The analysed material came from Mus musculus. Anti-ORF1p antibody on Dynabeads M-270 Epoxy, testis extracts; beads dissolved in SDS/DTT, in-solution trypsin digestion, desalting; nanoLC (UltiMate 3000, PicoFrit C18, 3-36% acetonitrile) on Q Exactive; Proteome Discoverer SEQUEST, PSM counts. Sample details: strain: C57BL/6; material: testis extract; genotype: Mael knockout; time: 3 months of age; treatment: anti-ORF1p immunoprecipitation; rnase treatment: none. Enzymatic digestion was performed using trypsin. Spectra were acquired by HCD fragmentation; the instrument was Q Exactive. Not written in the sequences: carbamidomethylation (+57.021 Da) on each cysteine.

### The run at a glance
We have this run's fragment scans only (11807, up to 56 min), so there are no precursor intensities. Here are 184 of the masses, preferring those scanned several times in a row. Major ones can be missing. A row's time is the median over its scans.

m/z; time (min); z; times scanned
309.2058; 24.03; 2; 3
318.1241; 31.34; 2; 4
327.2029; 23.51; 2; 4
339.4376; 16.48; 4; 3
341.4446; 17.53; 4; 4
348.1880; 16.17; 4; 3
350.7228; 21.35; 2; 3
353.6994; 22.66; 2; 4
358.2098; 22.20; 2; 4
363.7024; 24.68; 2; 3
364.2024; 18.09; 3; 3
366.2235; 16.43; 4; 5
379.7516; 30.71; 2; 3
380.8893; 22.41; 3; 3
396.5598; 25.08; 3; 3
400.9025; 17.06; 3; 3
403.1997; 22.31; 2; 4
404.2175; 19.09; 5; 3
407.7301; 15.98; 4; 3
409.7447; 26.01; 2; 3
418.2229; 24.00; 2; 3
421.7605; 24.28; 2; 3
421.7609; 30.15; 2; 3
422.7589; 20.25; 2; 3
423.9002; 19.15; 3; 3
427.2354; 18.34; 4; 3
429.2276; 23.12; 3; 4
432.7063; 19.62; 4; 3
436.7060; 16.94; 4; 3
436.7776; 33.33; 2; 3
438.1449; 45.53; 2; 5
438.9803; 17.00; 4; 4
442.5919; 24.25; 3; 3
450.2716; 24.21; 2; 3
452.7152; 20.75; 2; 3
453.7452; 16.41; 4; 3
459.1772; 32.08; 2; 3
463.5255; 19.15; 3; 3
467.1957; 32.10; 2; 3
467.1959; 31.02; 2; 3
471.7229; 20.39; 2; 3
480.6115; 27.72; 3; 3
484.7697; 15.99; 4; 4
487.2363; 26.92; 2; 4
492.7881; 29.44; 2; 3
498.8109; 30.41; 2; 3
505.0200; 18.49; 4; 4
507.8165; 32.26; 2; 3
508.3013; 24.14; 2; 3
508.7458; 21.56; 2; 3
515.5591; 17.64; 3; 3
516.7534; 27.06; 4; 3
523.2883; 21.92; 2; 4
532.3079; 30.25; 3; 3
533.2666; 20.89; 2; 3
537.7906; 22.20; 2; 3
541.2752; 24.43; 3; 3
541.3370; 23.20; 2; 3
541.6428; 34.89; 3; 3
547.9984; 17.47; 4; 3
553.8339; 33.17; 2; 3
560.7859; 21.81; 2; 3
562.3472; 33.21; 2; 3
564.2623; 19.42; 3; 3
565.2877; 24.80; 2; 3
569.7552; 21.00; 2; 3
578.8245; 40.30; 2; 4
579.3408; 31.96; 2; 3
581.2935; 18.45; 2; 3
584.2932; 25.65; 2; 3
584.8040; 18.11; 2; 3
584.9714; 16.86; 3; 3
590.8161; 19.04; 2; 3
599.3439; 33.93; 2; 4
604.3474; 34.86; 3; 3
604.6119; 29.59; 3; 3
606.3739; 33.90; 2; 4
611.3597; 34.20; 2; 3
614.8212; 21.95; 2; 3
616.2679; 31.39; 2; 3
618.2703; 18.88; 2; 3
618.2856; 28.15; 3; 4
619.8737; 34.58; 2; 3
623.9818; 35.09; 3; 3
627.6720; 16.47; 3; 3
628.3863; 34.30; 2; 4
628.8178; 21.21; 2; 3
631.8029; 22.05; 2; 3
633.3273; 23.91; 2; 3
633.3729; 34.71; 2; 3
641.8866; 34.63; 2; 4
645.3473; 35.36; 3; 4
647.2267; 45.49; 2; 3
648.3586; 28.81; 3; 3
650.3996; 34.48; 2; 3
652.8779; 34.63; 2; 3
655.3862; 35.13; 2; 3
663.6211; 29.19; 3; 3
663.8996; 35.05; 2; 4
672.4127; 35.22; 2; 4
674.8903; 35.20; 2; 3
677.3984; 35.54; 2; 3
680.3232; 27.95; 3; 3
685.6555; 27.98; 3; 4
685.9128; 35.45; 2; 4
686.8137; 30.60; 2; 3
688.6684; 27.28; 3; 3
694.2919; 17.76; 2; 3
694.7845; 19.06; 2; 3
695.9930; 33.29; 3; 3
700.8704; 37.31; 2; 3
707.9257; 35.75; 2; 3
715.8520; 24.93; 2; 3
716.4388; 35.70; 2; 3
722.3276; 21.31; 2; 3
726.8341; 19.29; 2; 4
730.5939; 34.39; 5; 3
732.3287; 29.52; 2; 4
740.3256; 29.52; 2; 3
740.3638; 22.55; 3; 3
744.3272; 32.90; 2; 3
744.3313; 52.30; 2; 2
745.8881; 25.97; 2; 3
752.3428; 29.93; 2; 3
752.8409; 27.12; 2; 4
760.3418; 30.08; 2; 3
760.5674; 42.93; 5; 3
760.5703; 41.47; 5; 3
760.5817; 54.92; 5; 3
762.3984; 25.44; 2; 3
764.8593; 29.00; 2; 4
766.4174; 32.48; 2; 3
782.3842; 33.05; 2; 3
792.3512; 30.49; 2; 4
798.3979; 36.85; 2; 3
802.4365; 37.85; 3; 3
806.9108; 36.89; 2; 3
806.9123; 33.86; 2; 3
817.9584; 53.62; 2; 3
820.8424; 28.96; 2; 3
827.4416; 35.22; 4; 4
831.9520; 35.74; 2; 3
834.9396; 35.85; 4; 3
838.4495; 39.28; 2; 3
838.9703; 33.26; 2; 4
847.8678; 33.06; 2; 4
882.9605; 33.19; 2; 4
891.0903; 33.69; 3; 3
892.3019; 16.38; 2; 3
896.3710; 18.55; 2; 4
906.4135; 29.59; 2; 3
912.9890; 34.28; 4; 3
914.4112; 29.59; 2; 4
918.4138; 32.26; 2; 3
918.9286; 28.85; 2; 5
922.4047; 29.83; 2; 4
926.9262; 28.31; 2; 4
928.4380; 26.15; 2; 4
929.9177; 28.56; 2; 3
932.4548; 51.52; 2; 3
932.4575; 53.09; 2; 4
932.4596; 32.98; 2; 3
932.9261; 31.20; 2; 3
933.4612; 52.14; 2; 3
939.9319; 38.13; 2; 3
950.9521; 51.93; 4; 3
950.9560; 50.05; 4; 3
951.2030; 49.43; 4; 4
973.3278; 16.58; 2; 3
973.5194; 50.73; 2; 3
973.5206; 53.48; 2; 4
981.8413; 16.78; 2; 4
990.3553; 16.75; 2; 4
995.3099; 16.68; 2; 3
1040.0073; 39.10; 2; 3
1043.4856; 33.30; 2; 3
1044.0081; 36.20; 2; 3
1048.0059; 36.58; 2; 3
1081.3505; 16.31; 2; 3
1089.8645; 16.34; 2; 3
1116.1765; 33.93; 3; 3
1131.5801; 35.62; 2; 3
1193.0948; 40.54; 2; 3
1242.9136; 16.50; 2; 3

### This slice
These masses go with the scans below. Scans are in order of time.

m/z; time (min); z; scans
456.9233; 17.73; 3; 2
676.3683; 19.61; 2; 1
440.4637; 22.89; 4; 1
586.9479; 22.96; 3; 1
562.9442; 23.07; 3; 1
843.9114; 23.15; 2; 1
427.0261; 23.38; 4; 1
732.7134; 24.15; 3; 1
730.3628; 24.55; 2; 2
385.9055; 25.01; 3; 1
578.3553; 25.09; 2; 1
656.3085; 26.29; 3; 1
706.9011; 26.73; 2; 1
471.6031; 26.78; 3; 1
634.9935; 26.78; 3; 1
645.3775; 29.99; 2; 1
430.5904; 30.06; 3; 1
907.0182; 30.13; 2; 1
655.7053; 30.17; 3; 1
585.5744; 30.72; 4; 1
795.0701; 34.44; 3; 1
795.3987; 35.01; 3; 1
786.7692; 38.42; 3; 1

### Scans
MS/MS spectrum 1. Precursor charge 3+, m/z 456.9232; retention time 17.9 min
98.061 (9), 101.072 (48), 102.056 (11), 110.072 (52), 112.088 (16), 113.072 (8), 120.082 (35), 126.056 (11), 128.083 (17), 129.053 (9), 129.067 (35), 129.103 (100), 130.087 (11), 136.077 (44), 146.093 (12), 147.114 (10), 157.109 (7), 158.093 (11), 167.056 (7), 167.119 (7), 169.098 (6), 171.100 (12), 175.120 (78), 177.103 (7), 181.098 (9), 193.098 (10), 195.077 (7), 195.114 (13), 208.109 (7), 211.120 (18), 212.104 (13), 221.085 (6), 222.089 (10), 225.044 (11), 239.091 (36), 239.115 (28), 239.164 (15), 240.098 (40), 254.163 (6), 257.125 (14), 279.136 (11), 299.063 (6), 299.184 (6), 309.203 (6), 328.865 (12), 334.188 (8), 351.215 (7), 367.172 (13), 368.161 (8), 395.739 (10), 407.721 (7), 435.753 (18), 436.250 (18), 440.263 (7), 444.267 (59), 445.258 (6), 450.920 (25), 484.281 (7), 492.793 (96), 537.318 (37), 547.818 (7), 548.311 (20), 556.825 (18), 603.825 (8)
Top hit: QQQPPPRPPPAR 0.99
Annotated peaks: y1 = 175.120; y4 = 440.263; y5 = 537.318; y7^2 = 395.739; y8^2 = 444.267; y9^2 = 492.793; y9^3 = 328.865; y10^2 = 556.825; b2 = 257.125; y1-H2O = 157.109; y1-NH3 = 158.093; y8-NH3^2 = 435.753; y9-NH3^2 = 484.281; y10-NH3^2 = 548.311; b2-H2O = 239.115; b2-NH3 = 240.098; b3-H2O = 367.172; b3-NH3 = 368.161; b7-H2O^2 = 407.721; a1 = 101.072; precursor-H2O^3 = 450.920; internal PP-CO = 167.119; internal PA = 169.098; internal PP = 195.114; internal PR = 254.163; internal PPR = 351.215; imm(R-NH3) = 112.088; y8-NH3^2+i = 436.250

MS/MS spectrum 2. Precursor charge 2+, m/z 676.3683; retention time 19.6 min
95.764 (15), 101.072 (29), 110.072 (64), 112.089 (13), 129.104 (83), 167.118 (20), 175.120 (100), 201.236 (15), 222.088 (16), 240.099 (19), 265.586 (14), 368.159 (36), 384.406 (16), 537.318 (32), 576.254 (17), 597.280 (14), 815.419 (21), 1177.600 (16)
Relative to scan 1, the neutral mass is about 17.03 Da lighter. The peaks in common include that scan's y1 and y5. Shifted by that mass: scan 1's b2 to 240.099.
Top hit: [Gln->pyro-Glu]-QQQPPPRPPPAR 0.90
Annotated peaks: y1 = 175.120; y5 = 537.318; b2 = 240.099; b3 = 368.159; b7 = 815.419; b2-H2O = 222.088; imm(Q) = 101.072; imm(R-NH3) = 112.089

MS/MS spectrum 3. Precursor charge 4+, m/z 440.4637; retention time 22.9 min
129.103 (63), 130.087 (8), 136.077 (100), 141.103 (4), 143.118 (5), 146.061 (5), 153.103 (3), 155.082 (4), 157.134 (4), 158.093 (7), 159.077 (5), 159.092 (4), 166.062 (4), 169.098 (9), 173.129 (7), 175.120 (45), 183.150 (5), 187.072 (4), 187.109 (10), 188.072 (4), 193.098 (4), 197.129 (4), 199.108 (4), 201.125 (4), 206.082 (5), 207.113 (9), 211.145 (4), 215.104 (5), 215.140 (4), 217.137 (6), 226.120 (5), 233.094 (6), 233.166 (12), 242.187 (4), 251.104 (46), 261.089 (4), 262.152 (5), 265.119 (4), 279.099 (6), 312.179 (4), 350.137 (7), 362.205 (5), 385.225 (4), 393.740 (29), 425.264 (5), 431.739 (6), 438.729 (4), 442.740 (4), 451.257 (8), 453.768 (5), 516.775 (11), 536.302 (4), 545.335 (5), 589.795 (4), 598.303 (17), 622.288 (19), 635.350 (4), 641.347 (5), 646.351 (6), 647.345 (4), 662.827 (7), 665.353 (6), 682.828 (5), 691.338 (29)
Top hit: VDYGEYMDKNNVRR 0.99
Annotated peaks: y1 = 175.120; y6^2 = 393.740; y7^2 = 451.257; y8^2 = 516.775; y9^2 = 598.303; y10^2 = 662.827; y11^2 = 691.338; b2 = 215.104; y1-NH3 = 158.093; y5-NH3 = 641.347; y6-NH3^2 = 385.225; y7-NH3^2 = 442.740; y9-NH3^2 = 589.795; y11-NH3^2 = 682.828; a2 = 187.109; internal GE-CO = 159.077; internal GE = 187.072; internal DY-CO = 251.104; internal DY = 279.099; internal YGE = 350.137; imm(Y) = 136.077

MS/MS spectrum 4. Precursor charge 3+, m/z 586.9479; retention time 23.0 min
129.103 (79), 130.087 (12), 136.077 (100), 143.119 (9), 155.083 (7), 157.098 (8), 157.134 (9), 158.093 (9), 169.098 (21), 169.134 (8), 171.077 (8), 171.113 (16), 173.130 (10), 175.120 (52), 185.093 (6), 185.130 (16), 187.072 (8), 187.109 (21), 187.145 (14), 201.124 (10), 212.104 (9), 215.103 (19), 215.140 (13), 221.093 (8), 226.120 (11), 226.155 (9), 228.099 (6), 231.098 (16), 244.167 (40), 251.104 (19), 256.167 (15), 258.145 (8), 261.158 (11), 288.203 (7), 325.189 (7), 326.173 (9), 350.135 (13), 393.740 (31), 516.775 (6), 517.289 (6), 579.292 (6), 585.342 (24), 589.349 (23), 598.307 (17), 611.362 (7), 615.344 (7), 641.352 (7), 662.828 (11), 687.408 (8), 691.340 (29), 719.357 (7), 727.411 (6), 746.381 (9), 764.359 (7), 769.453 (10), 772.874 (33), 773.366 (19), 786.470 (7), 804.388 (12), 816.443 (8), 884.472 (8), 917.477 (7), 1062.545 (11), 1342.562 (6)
Same neutral mass as scan 3, in a different charge state and at about the same time. The peaks in common include scan 3's b2, y1, y6^2, y8^2, y9^2, y10^2 and y11^2.
Top hit: VDYGEYMDKNNVRR 0.99
Annotated peaks: y1 = 175.120; y6 = 786.470; y6^2 = 393.740; y8^2 = 516.775; y9^2 = 598.307; y10^2 = 662.828; y11^2 = 691.340; y12^2 = 772.874; b2 = 215.103; y1-NH3 = 158.093; y5-NH3 = 641.352; y6-NH3 = 769.453; y7-NH3 = 884.472; y12-NH3^2 = 764.359; a2 = 187.109; internal YGE = 350.135; imm(Y) = 136.077

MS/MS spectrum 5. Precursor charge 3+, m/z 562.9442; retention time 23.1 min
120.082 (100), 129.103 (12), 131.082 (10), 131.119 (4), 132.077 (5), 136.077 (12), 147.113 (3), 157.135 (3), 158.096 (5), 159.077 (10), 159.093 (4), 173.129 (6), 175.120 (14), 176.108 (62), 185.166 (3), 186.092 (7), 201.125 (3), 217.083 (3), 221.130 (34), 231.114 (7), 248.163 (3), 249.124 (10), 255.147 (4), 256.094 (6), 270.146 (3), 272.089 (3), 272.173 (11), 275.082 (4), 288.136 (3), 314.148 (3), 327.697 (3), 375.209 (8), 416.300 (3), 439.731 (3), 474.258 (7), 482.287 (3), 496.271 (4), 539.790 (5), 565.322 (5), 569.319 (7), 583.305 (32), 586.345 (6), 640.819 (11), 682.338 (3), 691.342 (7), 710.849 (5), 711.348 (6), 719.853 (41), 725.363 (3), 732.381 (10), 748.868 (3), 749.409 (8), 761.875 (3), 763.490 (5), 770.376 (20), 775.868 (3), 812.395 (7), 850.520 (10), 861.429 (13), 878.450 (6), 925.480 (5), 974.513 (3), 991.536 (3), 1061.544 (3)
Top hit: FTGTDSSIEYSARPR 0.99
Annotated peaks: y1 = 175.120; y2 = 272.173; y5 = 586.345; y6 = 749.409; y6^2 = 375.209; y7 = 878.450; y7^2 = 439.731; y8 = 991.536; y8^2 = 496.271; y9^2 = 539.790; y10^2 = 583.305; y11^2 = 640.819; y12^2 = 691.342; y13^2 = 719.853; y14^2 = 770.376; b2 = 249.124; y1-NH3 = 158.096; y2-NH3 = 255.147; y4-NH3 = 482.287; y5-NH3 = 569.319; y6-NH3 = 732.381; y7-NH3 = 861.429; y8-NH3 = 974.513; y9-NH3 = 1061.544; y12-H2O^2 = 682.338; y13-H2O^2 = 710.849; b2-H2O = 231.114; b3-H2O = 288.136; a2 = 221.130; internal SI-CO = 173.129; internal SI = 201.125; internal TD = 217.083; imm(F) = 120.082; imm(Y) = 136.077; y13-H2O^2+i = 711.348
Probably mixed in: ASGNYATVISHNPETK/3 at m/z 563.62, with y1 = 147.113; b2 = 159.077; y2 = 248.163; y4 = 474.258; y6 = 725.363; y7 = 812.395; y8 = 925.480

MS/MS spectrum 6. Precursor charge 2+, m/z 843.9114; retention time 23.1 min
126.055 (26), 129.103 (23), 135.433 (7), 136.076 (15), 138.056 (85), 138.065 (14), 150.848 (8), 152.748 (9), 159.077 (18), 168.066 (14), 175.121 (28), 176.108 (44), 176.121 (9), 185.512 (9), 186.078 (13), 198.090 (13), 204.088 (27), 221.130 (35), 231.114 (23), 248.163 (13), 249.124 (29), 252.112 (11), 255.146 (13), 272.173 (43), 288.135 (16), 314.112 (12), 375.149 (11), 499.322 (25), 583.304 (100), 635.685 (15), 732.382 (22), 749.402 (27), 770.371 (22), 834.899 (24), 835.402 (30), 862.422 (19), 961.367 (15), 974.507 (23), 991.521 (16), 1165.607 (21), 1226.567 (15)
Same neutral mass as scan 5, at another charge and at about the same time. The peaks in common include that scan's b2, y1, y2, y6, y8, y10^2 and y14^2.
Top hit: FTGTDSSIEYSARPR 0.99
Annotated peaks: y1 = 175.121; y2 = 272.173; y6 = 749.402; y8 = 991.521; y10 = 1165.607; y10^2 = 583.304; y14^2 = 770.371; b2 = 249.124; y2-NH3 = 255.146; y6-NH3 = 732.382; y8-NH3 = 974.507; b2-H2O = 231.114; b3-H2O = 288.135; a2 = 221.130; precursor-H2O^2 = 834.899; precursor-NH3^2 = 835.402; internal TG = 159.077; imm(Y) = 136.076

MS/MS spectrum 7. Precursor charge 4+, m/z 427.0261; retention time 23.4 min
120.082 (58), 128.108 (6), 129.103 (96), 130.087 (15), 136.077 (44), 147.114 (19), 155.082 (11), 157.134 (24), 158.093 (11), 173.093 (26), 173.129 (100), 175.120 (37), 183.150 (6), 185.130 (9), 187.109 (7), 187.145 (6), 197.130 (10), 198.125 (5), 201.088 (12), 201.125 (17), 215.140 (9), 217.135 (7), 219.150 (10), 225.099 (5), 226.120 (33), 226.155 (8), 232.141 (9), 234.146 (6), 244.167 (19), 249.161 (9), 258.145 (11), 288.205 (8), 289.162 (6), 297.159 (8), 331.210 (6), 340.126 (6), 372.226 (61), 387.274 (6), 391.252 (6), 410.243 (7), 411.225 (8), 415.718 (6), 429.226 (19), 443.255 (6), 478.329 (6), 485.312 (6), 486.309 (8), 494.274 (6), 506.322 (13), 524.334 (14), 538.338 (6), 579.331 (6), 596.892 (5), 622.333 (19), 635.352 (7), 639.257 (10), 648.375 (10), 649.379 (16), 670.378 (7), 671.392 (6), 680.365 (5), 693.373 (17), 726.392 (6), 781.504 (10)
Top hit: AEAIKALVKPQAIKPK 0.90
Annotated peaks: y1 = 147.114; y2 = 244.167; y7 = 781.504; y7^2 = 391.252; y11^2 = 596.892; b2 = 201.088; y1-H2O = 129.103; y1-NH3 = 130.087; y2-H2O = 226.155; a2 = 173.093

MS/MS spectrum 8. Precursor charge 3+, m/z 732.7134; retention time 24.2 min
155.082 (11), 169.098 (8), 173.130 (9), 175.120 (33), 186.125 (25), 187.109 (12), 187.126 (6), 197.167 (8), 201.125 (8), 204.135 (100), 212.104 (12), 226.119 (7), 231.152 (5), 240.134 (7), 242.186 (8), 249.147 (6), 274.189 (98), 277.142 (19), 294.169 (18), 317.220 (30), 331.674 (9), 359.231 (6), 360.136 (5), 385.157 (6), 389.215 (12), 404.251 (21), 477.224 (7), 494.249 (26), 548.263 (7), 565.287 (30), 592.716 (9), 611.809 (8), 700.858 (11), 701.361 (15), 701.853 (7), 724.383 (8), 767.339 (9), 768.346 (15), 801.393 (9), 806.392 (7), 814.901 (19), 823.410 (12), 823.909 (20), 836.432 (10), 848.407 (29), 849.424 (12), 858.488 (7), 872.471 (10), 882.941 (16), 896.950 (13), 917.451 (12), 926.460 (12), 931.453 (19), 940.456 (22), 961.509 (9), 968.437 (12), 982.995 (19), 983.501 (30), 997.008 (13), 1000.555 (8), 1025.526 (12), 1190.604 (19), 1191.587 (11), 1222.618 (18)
Top hit: HRAEAPPLQREDSGTFSLGK 0.99
Annotated peaks: y2 = 204.135; y3 = 317.220; y4 = 404.251; b2 = 294.169; b4 = 494.249; b5 = 565.287; b6^2 = 331.674; b8 = 872.471; b12^2 = 700.858; b15^2 = 823.410; b16^2 = 896.950; b17^2 = 940.456; b18^2 = 997.008; b19^2 = 1025.526; y2-H2O = 186.125; y2-NH3 = 187.109; b2-NH3 = 277.142; b4-NH3 = 477.224; b5-NH3 = 548.263; b9-NH3 = 983.501; b15-NH3^2 = 814.901; b17-H2O^2 = 931.453; internal AP = 169.098; internal SL-CO = 173.130; internal SL = 201.125; y2-H2O+i = 187.126; b12^2+i = 701.361; b15^2+i = 823.909

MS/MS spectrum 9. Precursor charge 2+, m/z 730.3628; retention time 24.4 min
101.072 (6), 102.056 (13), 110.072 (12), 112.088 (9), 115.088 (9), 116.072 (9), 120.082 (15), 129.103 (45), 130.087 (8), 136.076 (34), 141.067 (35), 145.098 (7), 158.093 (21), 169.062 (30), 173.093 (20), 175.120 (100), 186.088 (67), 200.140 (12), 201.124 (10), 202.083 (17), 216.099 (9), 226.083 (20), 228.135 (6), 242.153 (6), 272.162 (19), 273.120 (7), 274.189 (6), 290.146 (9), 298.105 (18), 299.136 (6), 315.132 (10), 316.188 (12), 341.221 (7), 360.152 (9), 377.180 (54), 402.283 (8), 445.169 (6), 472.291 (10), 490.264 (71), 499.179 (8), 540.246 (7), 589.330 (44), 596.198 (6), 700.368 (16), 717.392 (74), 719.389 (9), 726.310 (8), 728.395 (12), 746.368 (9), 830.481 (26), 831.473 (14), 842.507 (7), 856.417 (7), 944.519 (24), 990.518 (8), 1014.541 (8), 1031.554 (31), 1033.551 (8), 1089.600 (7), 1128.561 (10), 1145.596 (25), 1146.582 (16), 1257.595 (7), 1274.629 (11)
Top hit: ANENSNIQVLSDR 0.99
Annotated peaks: y1 = 175.120; y2 = 290.146; y3 = 377.180; y4 = 490.264; y5 = 589.330; y6 = 717.392; y7 = 830.481; y8 = 944.519; y9 = 1031.554; y10 = 1145.596; y11 = 1274.629; b2 = 186.088; b3 = 315.132; y2-NH3 = 273.120; y3-NH3 = 360.152; y6-NH3 = 700.368; y10-NH3 = 1128.561; b2-NH3 = 169.062; b3-NH3 = 298.105; b5-NH3 = 499.179; b7-NH3 = 726.310; a2 = 158.093; internal NI-CO = 200.140; internal LS = 201.124; internal NS = 202.083; internal NI = 228.135; internal IQ = 242.153; internal IQV = 341.221; internal NENS = 445.169; imm(Q) = 101.072; imm(E) = 102.056; imm(R-NH3) = 112.088

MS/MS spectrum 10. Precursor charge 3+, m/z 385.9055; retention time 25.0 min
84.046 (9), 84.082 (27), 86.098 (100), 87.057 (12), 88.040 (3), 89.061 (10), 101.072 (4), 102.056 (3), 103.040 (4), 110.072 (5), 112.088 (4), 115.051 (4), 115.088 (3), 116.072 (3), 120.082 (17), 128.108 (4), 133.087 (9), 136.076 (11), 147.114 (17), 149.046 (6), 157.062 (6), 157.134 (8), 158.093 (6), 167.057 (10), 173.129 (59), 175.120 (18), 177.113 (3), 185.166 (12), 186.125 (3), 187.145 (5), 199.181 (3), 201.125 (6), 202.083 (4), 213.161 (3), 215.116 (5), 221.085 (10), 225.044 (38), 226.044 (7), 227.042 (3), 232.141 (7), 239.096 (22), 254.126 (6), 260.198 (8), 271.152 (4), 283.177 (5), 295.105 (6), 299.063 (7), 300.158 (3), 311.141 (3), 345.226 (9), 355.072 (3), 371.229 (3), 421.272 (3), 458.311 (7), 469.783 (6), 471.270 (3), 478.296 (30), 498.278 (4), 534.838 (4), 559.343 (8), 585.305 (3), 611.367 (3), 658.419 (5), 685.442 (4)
Top hit: SLNRVQLLGR 0.99
Annotated peaks: y1 = 175.120; y2 = 232.141; y3 = 345.226; y4 = 458.311; y6 = 685.442; y7^2 = 421.272; y8^2 = 478.296; y9^2 = 534.838; b2 = 201.125; b4 = 471.270; y1-NH3 = 158.093; y2-NH3 = 215.116; y8-NH3^2 = 469.783; a2 = 173.129; internal NR = 271.152; internal NRVQ = 498.278; imm(Q-NH3) = 84.046; imm(L/I) = 86.098; imm(N) = 87.057; imm(Q) = 101.072; imm(R-NH3) = 112.088

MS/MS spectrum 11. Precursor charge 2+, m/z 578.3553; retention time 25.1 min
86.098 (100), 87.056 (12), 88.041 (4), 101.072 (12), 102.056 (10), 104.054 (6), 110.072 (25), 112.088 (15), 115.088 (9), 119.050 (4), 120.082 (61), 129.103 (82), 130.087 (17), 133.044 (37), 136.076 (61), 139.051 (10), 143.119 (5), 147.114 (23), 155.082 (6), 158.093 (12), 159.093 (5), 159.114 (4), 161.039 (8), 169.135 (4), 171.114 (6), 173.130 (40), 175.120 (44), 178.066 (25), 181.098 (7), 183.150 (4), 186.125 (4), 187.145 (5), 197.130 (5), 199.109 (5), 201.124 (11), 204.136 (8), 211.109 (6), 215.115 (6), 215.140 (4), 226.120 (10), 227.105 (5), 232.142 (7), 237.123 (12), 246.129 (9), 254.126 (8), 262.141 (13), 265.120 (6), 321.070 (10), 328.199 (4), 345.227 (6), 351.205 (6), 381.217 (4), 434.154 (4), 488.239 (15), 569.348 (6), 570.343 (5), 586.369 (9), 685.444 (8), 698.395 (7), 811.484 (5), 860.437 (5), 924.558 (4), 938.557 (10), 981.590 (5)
Same neutral mass as scan 10, in a different charge state and at about the same time. Recurring here: that scan's b2, y1, y2, y3 and y6.
Top hit: SLNRVQLLGR 0.99
Annotated peaks: y1 = 175.120; y2 = 232.142; y3 = 345.227; y5 = 586.369; y6 = 685.444; b2 = 201.124; b5 = 570.343; b6 = 698.395; b7 = 811.484; b8 = 924.558; b9 = 981.590; y1-NH3 = 158.093; y2-NH3 = 215.115; y3-NH3 = 328.199; y8-NH3 = 938.557; a2 = 173.130; precursor-H2O^2 = 569.348; imm(L/I) = 86.098; imm(N) = 87.056; imm(Q) = 101.072; imm(R-NH3) = 112.088

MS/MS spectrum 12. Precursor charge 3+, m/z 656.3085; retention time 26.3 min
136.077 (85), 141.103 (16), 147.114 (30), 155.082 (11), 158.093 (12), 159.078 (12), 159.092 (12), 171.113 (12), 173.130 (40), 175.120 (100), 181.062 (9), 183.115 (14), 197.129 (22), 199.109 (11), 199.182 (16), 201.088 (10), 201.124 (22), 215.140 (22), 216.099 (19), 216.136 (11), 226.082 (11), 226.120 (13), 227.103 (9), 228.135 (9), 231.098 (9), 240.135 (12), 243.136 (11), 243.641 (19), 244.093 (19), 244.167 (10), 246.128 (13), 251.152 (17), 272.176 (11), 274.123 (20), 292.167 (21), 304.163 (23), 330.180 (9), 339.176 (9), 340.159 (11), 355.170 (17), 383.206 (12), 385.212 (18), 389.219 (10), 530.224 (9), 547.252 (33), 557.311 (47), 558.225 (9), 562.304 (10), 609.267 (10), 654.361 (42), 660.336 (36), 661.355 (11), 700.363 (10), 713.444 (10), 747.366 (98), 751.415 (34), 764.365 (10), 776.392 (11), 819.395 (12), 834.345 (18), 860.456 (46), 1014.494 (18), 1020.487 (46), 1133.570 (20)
Top hit: SKNECSQLCLSLNEER 0.99
Annotated peaks: y1 = 175.120; y2 = 304.163; y4 = 547.252; y5 = 660.336; y6 = 747.366; y7 = 860.456; y8 = 1020.487; y9 = 1133.570; b2 = 216.136; b3 = 330.180; b7 = 834.345; y1-NH3 = 158.093; y4-NH3 = 530.224; b2-NH3 = 199.109

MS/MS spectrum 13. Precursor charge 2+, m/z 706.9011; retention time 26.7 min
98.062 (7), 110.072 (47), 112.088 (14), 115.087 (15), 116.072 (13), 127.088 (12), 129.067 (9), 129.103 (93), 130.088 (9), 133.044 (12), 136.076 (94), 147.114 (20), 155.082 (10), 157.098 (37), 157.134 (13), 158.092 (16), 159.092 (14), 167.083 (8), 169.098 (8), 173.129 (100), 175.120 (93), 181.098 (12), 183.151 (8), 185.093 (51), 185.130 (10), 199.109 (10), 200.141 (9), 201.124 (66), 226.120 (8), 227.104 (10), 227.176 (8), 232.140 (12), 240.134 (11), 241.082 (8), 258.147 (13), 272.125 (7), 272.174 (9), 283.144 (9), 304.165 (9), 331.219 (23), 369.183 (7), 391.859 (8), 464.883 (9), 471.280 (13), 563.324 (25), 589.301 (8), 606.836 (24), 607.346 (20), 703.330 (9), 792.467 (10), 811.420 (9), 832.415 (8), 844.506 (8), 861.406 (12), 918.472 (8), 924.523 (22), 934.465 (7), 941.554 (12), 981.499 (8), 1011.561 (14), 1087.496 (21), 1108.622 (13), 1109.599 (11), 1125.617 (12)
Top hit: SISPSPSAILERR 0.99
Annotated peaks: y1 = 175.120; y2 = 331.219; y7 = 844.506; y8 = 941.554; y8^2 = 471.280; y10 = 1125.617; y10^2 = 563.324; y11^2 = 606.836; b2 = 201.124; y1-NH3 = 158.092; y8-NH3 = 924.523; y9-NH3 = 1011.561; y10-NH3 = 1108.622; a2 = 173.129; internal SPS = 272.125; imm(R-NH3) = 112.088

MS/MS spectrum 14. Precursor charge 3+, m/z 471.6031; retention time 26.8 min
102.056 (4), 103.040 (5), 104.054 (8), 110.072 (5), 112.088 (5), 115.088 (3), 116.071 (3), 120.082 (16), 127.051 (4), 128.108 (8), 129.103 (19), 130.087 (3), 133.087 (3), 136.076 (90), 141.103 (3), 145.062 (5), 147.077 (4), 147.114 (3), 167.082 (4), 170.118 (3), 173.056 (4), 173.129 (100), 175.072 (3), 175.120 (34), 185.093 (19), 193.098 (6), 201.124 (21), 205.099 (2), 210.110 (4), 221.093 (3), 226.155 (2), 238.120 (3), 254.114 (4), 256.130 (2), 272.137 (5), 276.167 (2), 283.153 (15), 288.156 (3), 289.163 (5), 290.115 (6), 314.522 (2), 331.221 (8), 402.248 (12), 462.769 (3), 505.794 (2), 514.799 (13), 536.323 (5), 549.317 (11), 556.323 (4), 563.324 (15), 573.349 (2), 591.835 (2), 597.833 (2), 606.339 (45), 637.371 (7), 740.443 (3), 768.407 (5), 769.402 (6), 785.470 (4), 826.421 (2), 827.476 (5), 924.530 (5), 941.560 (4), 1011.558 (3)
The same neutral mass as scan 13, at another charge and at about the same time. Recurring here: that scan's b2, y1, y2, y8 and y10^2.
Top hit: SISPSPSAILERR 0.99
Annotated peaks: y1 = 175.120; y2 = 331.221; y4 = 573.349; y8 = 941.560; y9^2 = 514.799; y10^2 = 563.324; b2 = 201.124; b3 = 288.156; y4-NH3 = 556.323; y6-NH3 = 740.443; y7-NH3 = 827.476; y8-NH3 = 924.530; y8-NH3^2 = 462.769; y9-NH3 = 1011.558; y9-H2O^2 = 505.794; y11-H2O^2 = 597.833; a2 = 173.129; internal PSA-H2O = 238.120; internal PSA = 256.130; imm(E) = 102.056; imm(R-NH3) = 112.088

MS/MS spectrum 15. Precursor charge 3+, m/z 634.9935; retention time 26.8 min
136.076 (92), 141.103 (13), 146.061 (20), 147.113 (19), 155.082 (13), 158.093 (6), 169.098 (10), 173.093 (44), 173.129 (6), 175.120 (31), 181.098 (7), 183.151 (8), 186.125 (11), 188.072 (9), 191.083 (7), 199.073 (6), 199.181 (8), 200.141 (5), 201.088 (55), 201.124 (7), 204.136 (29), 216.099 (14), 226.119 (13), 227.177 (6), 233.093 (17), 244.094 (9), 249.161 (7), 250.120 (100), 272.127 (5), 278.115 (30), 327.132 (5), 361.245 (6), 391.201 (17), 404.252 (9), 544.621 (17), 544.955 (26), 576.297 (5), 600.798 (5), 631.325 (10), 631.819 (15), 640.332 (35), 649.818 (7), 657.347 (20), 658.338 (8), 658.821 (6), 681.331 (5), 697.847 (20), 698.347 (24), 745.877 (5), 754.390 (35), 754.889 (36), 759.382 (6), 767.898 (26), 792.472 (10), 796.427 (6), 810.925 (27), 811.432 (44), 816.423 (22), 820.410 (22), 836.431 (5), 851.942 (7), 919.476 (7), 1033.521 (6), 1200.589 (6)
Compared with scan 8, this peptide measures about 293.16 Da lighter. Recurring here: scan 8's y2 and y4. Moved by the same mass: scan 8's b4 to 201.088 (b2 here), b5 to 272.127 (b3 here).
Top hit: AEAPPLQREDSGTFSLGK 0.90
Annotated peaks: y1 = 147.113; y2 = 204.136; y4 = 404.252; y8 = 796.427; y14^2 = 767.898; y15^2 = 816.423; y15^3 = 544.621; y16^2 = 851.942; b2 = 201.088; b3 = 272.127; y2-H2O = 186.125; y14-NH3^2 = 759.382; a2 = 173.093; y15^3+i = 544.955

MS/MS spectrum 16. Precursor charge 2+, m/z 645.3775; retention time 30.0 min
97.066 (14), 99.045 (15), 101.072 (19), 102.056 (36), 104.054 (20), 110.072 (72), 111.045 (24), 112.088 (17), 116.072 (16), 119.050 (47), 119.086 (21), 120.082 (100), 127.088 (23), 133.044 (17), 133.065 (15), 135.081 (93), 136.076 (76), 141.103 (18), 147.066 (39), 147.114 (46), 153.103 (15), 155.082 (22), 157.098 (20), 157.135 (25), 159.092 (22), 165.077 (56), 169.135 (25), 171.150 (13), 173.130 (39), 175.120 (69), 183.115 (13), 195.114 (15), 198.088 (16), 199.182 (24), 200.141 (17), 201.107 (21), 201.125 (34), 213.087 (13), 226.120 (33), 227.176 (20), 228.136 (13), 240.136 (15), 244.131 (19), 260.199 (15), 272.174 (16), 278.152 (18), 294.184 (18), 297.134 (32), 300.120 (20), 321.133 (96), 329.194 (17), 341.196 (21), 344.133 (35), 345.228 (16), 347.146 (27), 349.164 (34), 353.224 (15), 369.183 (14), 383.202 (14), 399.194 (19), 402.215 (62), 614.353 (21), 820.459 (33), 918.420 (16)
Top hit: GVSLLPSDVKFK 0.90
Annotated peaks: y1 = 147.114; y2 = 294.184; y7 = 820.459; b2 = 157.098; b3 = 244.131; y7-NH3^2 = 402.215; b3-H2O = 226.120; imm(F) = 120.082

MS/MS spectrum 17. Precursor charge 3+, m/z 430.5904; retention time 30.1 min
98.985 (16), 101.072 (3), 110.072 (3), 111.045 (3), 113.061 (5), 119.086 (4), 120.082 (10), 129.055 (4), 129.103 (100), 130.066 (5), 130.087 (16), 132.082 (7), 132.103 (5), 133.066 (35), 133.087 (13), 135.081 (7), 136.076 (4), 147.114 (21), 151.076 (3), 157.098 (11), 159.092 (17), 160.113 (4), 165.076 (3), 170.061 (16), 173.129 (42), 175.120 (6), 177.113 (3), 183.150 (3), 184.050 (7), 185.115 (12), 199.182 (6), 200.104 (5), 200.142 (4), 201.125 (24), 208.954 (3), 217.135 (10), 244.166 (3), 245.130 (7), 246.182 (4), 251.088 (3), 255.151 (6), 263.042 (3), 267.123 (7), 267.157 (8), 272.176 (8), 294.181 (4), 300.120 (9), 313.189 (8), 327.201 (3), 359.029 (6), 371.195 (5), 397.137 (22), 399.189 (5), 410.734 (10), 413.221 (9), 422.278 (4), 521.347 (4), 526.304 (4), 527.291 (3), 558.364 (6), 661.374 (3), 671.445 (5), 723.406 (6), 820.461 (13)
Same neutral mass as scan 16, at another charge and at about the same time. Shared peaks include that scan's b2, y1, y2 and y7.
Top hit: GVSLLPSDVKFK 0.99
Annotated peaks: y1 = 147.114; y2 = 294.181; y3 = 422.278; y4 = 521.347; y6 = 723.406; y7 = 820.461; y7^2 = 410.734; b2 = 157.098; y1-NH3 = 130.087; a2 = 129.103; internal PSD = 300.120; internal PSDV = 399.189; imm(F) = 120.082

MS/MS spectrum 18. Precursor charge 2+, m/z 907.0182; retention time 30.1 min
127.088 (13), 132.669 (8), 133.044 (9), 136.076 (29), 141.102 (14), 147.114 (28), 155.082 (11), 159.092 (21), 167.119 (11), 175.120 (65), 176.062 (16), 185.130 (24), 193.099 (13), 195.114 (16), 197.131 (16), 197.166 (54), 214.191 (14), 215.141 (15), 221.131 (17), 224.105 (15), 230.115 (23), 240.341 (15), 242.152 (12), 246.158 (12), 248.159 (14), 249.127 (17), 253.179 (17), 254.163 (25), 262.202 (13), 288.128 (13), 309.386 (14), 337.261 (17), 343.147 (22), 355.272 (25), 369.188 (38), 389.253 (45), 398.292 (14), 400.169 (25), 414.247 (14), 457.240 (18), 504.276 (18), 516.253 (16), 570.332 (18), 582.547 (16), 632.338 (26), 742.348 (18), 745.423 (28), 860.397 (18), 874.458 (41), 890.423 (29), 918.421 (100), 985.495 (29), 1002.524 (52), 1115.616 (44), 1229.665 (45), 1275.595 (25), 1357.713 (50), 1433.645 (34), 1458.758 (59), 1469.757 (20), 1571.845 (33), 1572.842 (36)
Top hit: KILTQNIQEIQDTIR 0.99
Annotated peaks: y1 = 175.120; y3 = 389.253; y4 = 504.276; y5 = 632.338; y6 = 745.423; y8 = 1002.524; y9 = 1115.616; y11 = 1357.713; y12 = 1458.758; y13 = 1571.845; b3 = 355.272; y8-NH3 = 985.495; b3-H2O = 337.261; a2 = 214.191; internal LTQN = 457.240; y13+i = 1572.842

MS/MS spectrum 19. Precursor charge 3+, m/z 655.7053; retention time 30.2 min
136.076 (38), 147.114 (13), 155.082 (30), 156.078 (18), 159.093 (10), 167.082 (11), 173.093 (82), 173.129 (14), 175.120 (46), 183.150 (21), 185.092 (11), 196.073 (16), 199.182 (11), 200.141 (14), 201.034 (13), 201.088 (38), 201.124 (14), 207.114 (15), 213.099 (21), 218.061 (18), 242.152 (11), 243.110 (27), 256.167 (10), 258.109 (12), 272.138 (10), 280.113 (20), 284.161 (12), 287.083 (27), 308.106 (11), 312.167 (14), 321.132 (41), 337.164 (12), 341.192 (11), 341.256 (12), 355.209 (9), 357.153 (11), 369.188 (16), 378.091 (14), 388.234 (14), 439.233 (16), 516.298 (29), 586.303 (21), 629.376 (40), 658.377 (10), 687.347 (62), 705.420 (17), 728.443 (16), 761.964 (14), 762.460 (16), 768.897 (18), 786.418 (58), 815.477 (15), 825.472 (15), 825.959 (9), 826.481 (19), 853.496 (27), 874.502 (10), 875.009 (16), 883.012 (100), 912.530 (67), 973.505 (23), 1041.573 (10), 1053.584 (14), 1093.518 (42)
Top hit: AEGGQILRVEPSVLQVNR 0.99
Annotated peaks: y1 = 175.120; y3 = 388.234; y4 = 516.298; y5 = 629.376; y6 = 728.443; y7 = 815.477; y8 = 912.530; y9 = 1041.573; y12^2 = 705.420; y13^2 = 761.964; y16^2 = 883.012; b2 = 201.088; b3 = 258.109; b8 = 825.472; b10 = 1053.584; y2-NH3 = 272.138; y16-NH3^2 = 874.502; a2 = 173.093; internal GGQ = 243.110; internal PSV = 284.161; y13^2+i = 762.460; y16-NH3^2+i = 875.009

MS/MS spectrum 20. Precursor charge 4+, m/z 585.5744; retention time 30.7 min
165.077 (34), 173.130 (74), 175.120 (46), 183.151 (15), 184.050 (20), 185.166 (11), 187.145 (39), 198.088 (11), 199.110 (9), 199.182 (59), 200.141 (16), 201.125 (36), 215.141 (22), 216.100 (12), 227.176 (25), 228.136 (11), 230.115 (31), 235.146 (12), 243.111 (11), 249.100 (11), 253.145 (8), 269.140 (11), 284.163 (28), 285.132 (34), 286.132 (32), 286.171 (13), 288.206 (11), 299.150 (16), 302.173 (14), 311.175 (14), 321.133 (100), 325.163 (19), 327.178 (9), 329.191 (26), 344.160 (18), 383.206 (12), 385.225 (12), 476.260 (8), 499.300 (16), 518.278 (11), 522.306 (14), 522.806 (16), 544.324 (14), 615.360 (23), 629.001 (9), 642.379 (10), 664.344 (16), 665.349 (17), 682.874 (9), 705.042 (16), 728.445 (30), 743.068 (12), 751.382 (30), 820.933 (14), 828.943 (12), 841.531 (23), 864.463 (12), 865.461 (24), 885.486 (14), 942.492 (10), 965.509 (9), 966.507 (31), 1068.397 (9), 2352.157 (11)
Top hit: ILTQNIQEIQDTMRRPNLR 0.90
Annotated peaks: y1 = 175.120; y2 = 288.206; y4 = 499.300; y8^2 = 522.306; y13^2 = 828.943; y14^2 = 885.486; y15^2 = 942.492; y17^3 = 705.042; b2 = 227.176; y3-NH3 = 385.225; a2 = 199.182; y8^2+i = 522.806

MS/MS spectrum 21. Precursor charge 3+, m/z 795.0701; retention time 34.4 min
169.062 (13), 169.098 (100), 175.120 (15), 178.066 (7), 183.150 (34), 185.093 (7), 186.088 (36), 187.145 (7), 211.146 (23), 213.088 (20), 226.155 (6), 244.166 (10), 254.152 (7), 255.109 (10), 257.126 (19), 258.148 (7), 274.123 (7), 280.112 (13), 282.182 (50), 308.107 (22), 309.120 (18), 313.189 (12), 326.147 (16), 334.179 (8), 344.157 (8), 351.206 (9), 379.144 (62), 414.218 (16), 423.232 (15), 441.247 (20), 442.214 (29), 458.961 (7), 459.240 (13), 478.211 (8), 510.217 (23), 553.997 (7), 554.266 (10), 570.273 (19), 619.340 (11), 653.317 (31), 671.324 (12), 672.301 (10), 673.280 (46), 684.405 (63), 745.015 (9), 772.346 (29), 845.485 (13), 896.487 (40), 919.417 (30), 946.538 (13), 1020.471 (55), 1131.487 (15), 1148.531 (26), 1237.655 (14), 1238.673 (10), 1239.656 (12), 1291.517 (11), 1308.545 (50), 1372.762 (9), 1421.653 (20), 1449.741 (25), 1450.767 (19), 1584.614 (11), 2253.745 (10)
Top hit: ANASICFAVPDPLMPDPSKQPK 0.90
Annotated peaks: y2 = 244.166; y6 = 684.405; y8 = 896.487; y11 = 1237.655; y11^2 = 619.340; y13 = 1449.741; b2 = 186.088; b3 = 257.126; b4 = 344.157; y2-H2O = 226.155; b2-NH3 = 169.062; b4-H2O = 326.147

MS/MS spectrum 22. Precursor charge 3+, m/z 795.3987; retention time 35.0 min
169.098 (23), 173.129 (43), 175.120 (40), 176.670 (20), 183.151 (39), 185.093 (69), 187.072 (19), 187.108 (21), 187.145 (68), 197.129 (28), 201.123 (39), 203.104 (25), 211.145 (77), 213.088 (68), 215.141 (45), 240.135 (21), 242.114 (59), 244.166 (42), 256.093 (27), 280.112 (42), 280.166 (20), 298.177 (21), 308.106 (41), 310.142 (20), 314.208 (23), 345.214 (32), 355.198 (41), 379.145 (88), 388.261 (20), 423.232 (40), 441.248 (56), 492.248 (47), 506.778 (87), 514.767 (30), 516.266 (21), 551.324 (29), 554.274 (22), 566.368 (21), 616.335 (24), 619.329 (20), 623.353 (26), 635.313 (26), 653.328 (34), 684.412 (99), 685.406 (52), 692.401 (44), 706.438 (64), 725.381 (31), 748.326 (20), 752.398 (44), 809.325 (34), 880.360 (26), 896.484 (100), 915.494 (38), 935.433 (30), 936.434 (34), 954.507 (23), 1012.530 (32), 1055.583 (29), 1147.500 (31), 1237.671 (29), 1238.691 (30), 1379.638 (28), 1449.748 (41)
Compared with scan 21, the neutral mass is about 0.99 Da heavier. Recurring here: that scan's y2, y6, y8, y11, y11^2 and y13. Moved by the same mass: scan 21's b2 to 187.072.
Top hit: AN[Deamidated]ASICFAVPDPLMPDPSKQPK 0.70
Annotated peaks: y2 = 244.166; y6 = 684.412; y8 = 896.484; y11 = 1237.671; y11^2 = 619.329; y13 = 1449.748; y13^2 = 725.381; b2 = 187.072; b9 = 935.433; b11 = 1147.500; y3-NH3 = 355.198; b9+i = 936.434

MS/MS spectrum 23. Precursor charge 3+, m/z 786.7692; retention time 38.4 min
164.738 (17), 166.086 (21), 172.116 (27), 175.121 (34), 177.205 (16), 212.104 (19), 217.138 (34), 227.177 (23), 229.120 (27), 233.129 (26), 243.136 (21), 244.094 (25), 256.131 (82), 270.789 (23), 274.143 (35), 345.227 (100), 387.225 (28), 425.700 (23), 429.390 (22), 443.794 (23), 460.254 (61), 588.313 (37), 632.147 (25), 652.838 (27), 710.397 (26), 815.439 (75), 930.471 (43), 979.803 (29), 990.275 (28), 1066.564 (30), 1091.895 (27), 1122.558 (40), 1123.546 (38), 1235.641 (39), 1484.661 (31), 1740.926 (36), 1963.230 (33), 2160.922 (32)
Top hit: SSVLLLDQMKDSLINLQN[Deamidated]GIR 0.90
Annotated peaks: y1 = 175.121; y3 = 345.227; y4 = 460.254; y5 = 588.313; y7 = 815.439; b3 = 274.143; b4 = 387.225; b3-H2O = 256.131; b7-H2O = 710.397

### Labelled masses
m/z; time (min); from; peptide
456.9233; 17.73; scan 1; QQQPPPRPPPAR
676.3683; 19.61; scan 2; [Gln->pyro-Glu]-QQQPPPRPPPAR
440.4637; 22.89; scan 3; VDYGEYMDKNNVRR
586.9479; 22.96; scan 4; VDYGEYMDKNNVRR
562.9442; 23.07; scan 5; FTGTDSSIEYSARPR
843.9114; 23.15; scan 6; FTGTDSSIEYSARPR
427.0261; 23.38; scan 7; AEAIKALVKPQAIKPK
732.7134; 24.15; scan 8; HRAEAPPLQREDSGTFSLGK
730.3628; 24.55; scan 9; ANENSNIQVLSDR
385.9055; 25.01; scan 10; SLNRVQLLGR
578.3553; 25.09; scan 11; SLNRVQLLGR
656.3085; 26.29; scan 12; SKNECSQLCLSLNEER
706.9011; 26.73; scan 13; SISPSPSAILERR
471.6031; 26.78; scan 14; SISPSPSAILERR
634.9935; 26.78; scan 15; AEAPPLQREDSGTFSLGK
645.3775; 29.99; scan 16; GVSLLPSDVKFK
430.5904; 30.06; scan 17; GVSLLPSDVKFK
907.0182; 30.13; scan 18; KILTQNIQEIQDTIR
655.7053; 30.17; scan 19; AEGGQILRVEPSVLQVNR
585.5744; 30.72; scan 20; ILTQNIQEIQDTMRRPNLR
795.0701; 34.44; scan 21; ANASICFAVPDPLMPDPSKQPK
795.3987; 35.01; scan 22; AN[Deamidated]ASICFAVPDPLMPDPSKQPK (uncertain)
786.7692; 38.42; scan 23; SSVLLLDQMKDSLINLQN[Deamidated]GIR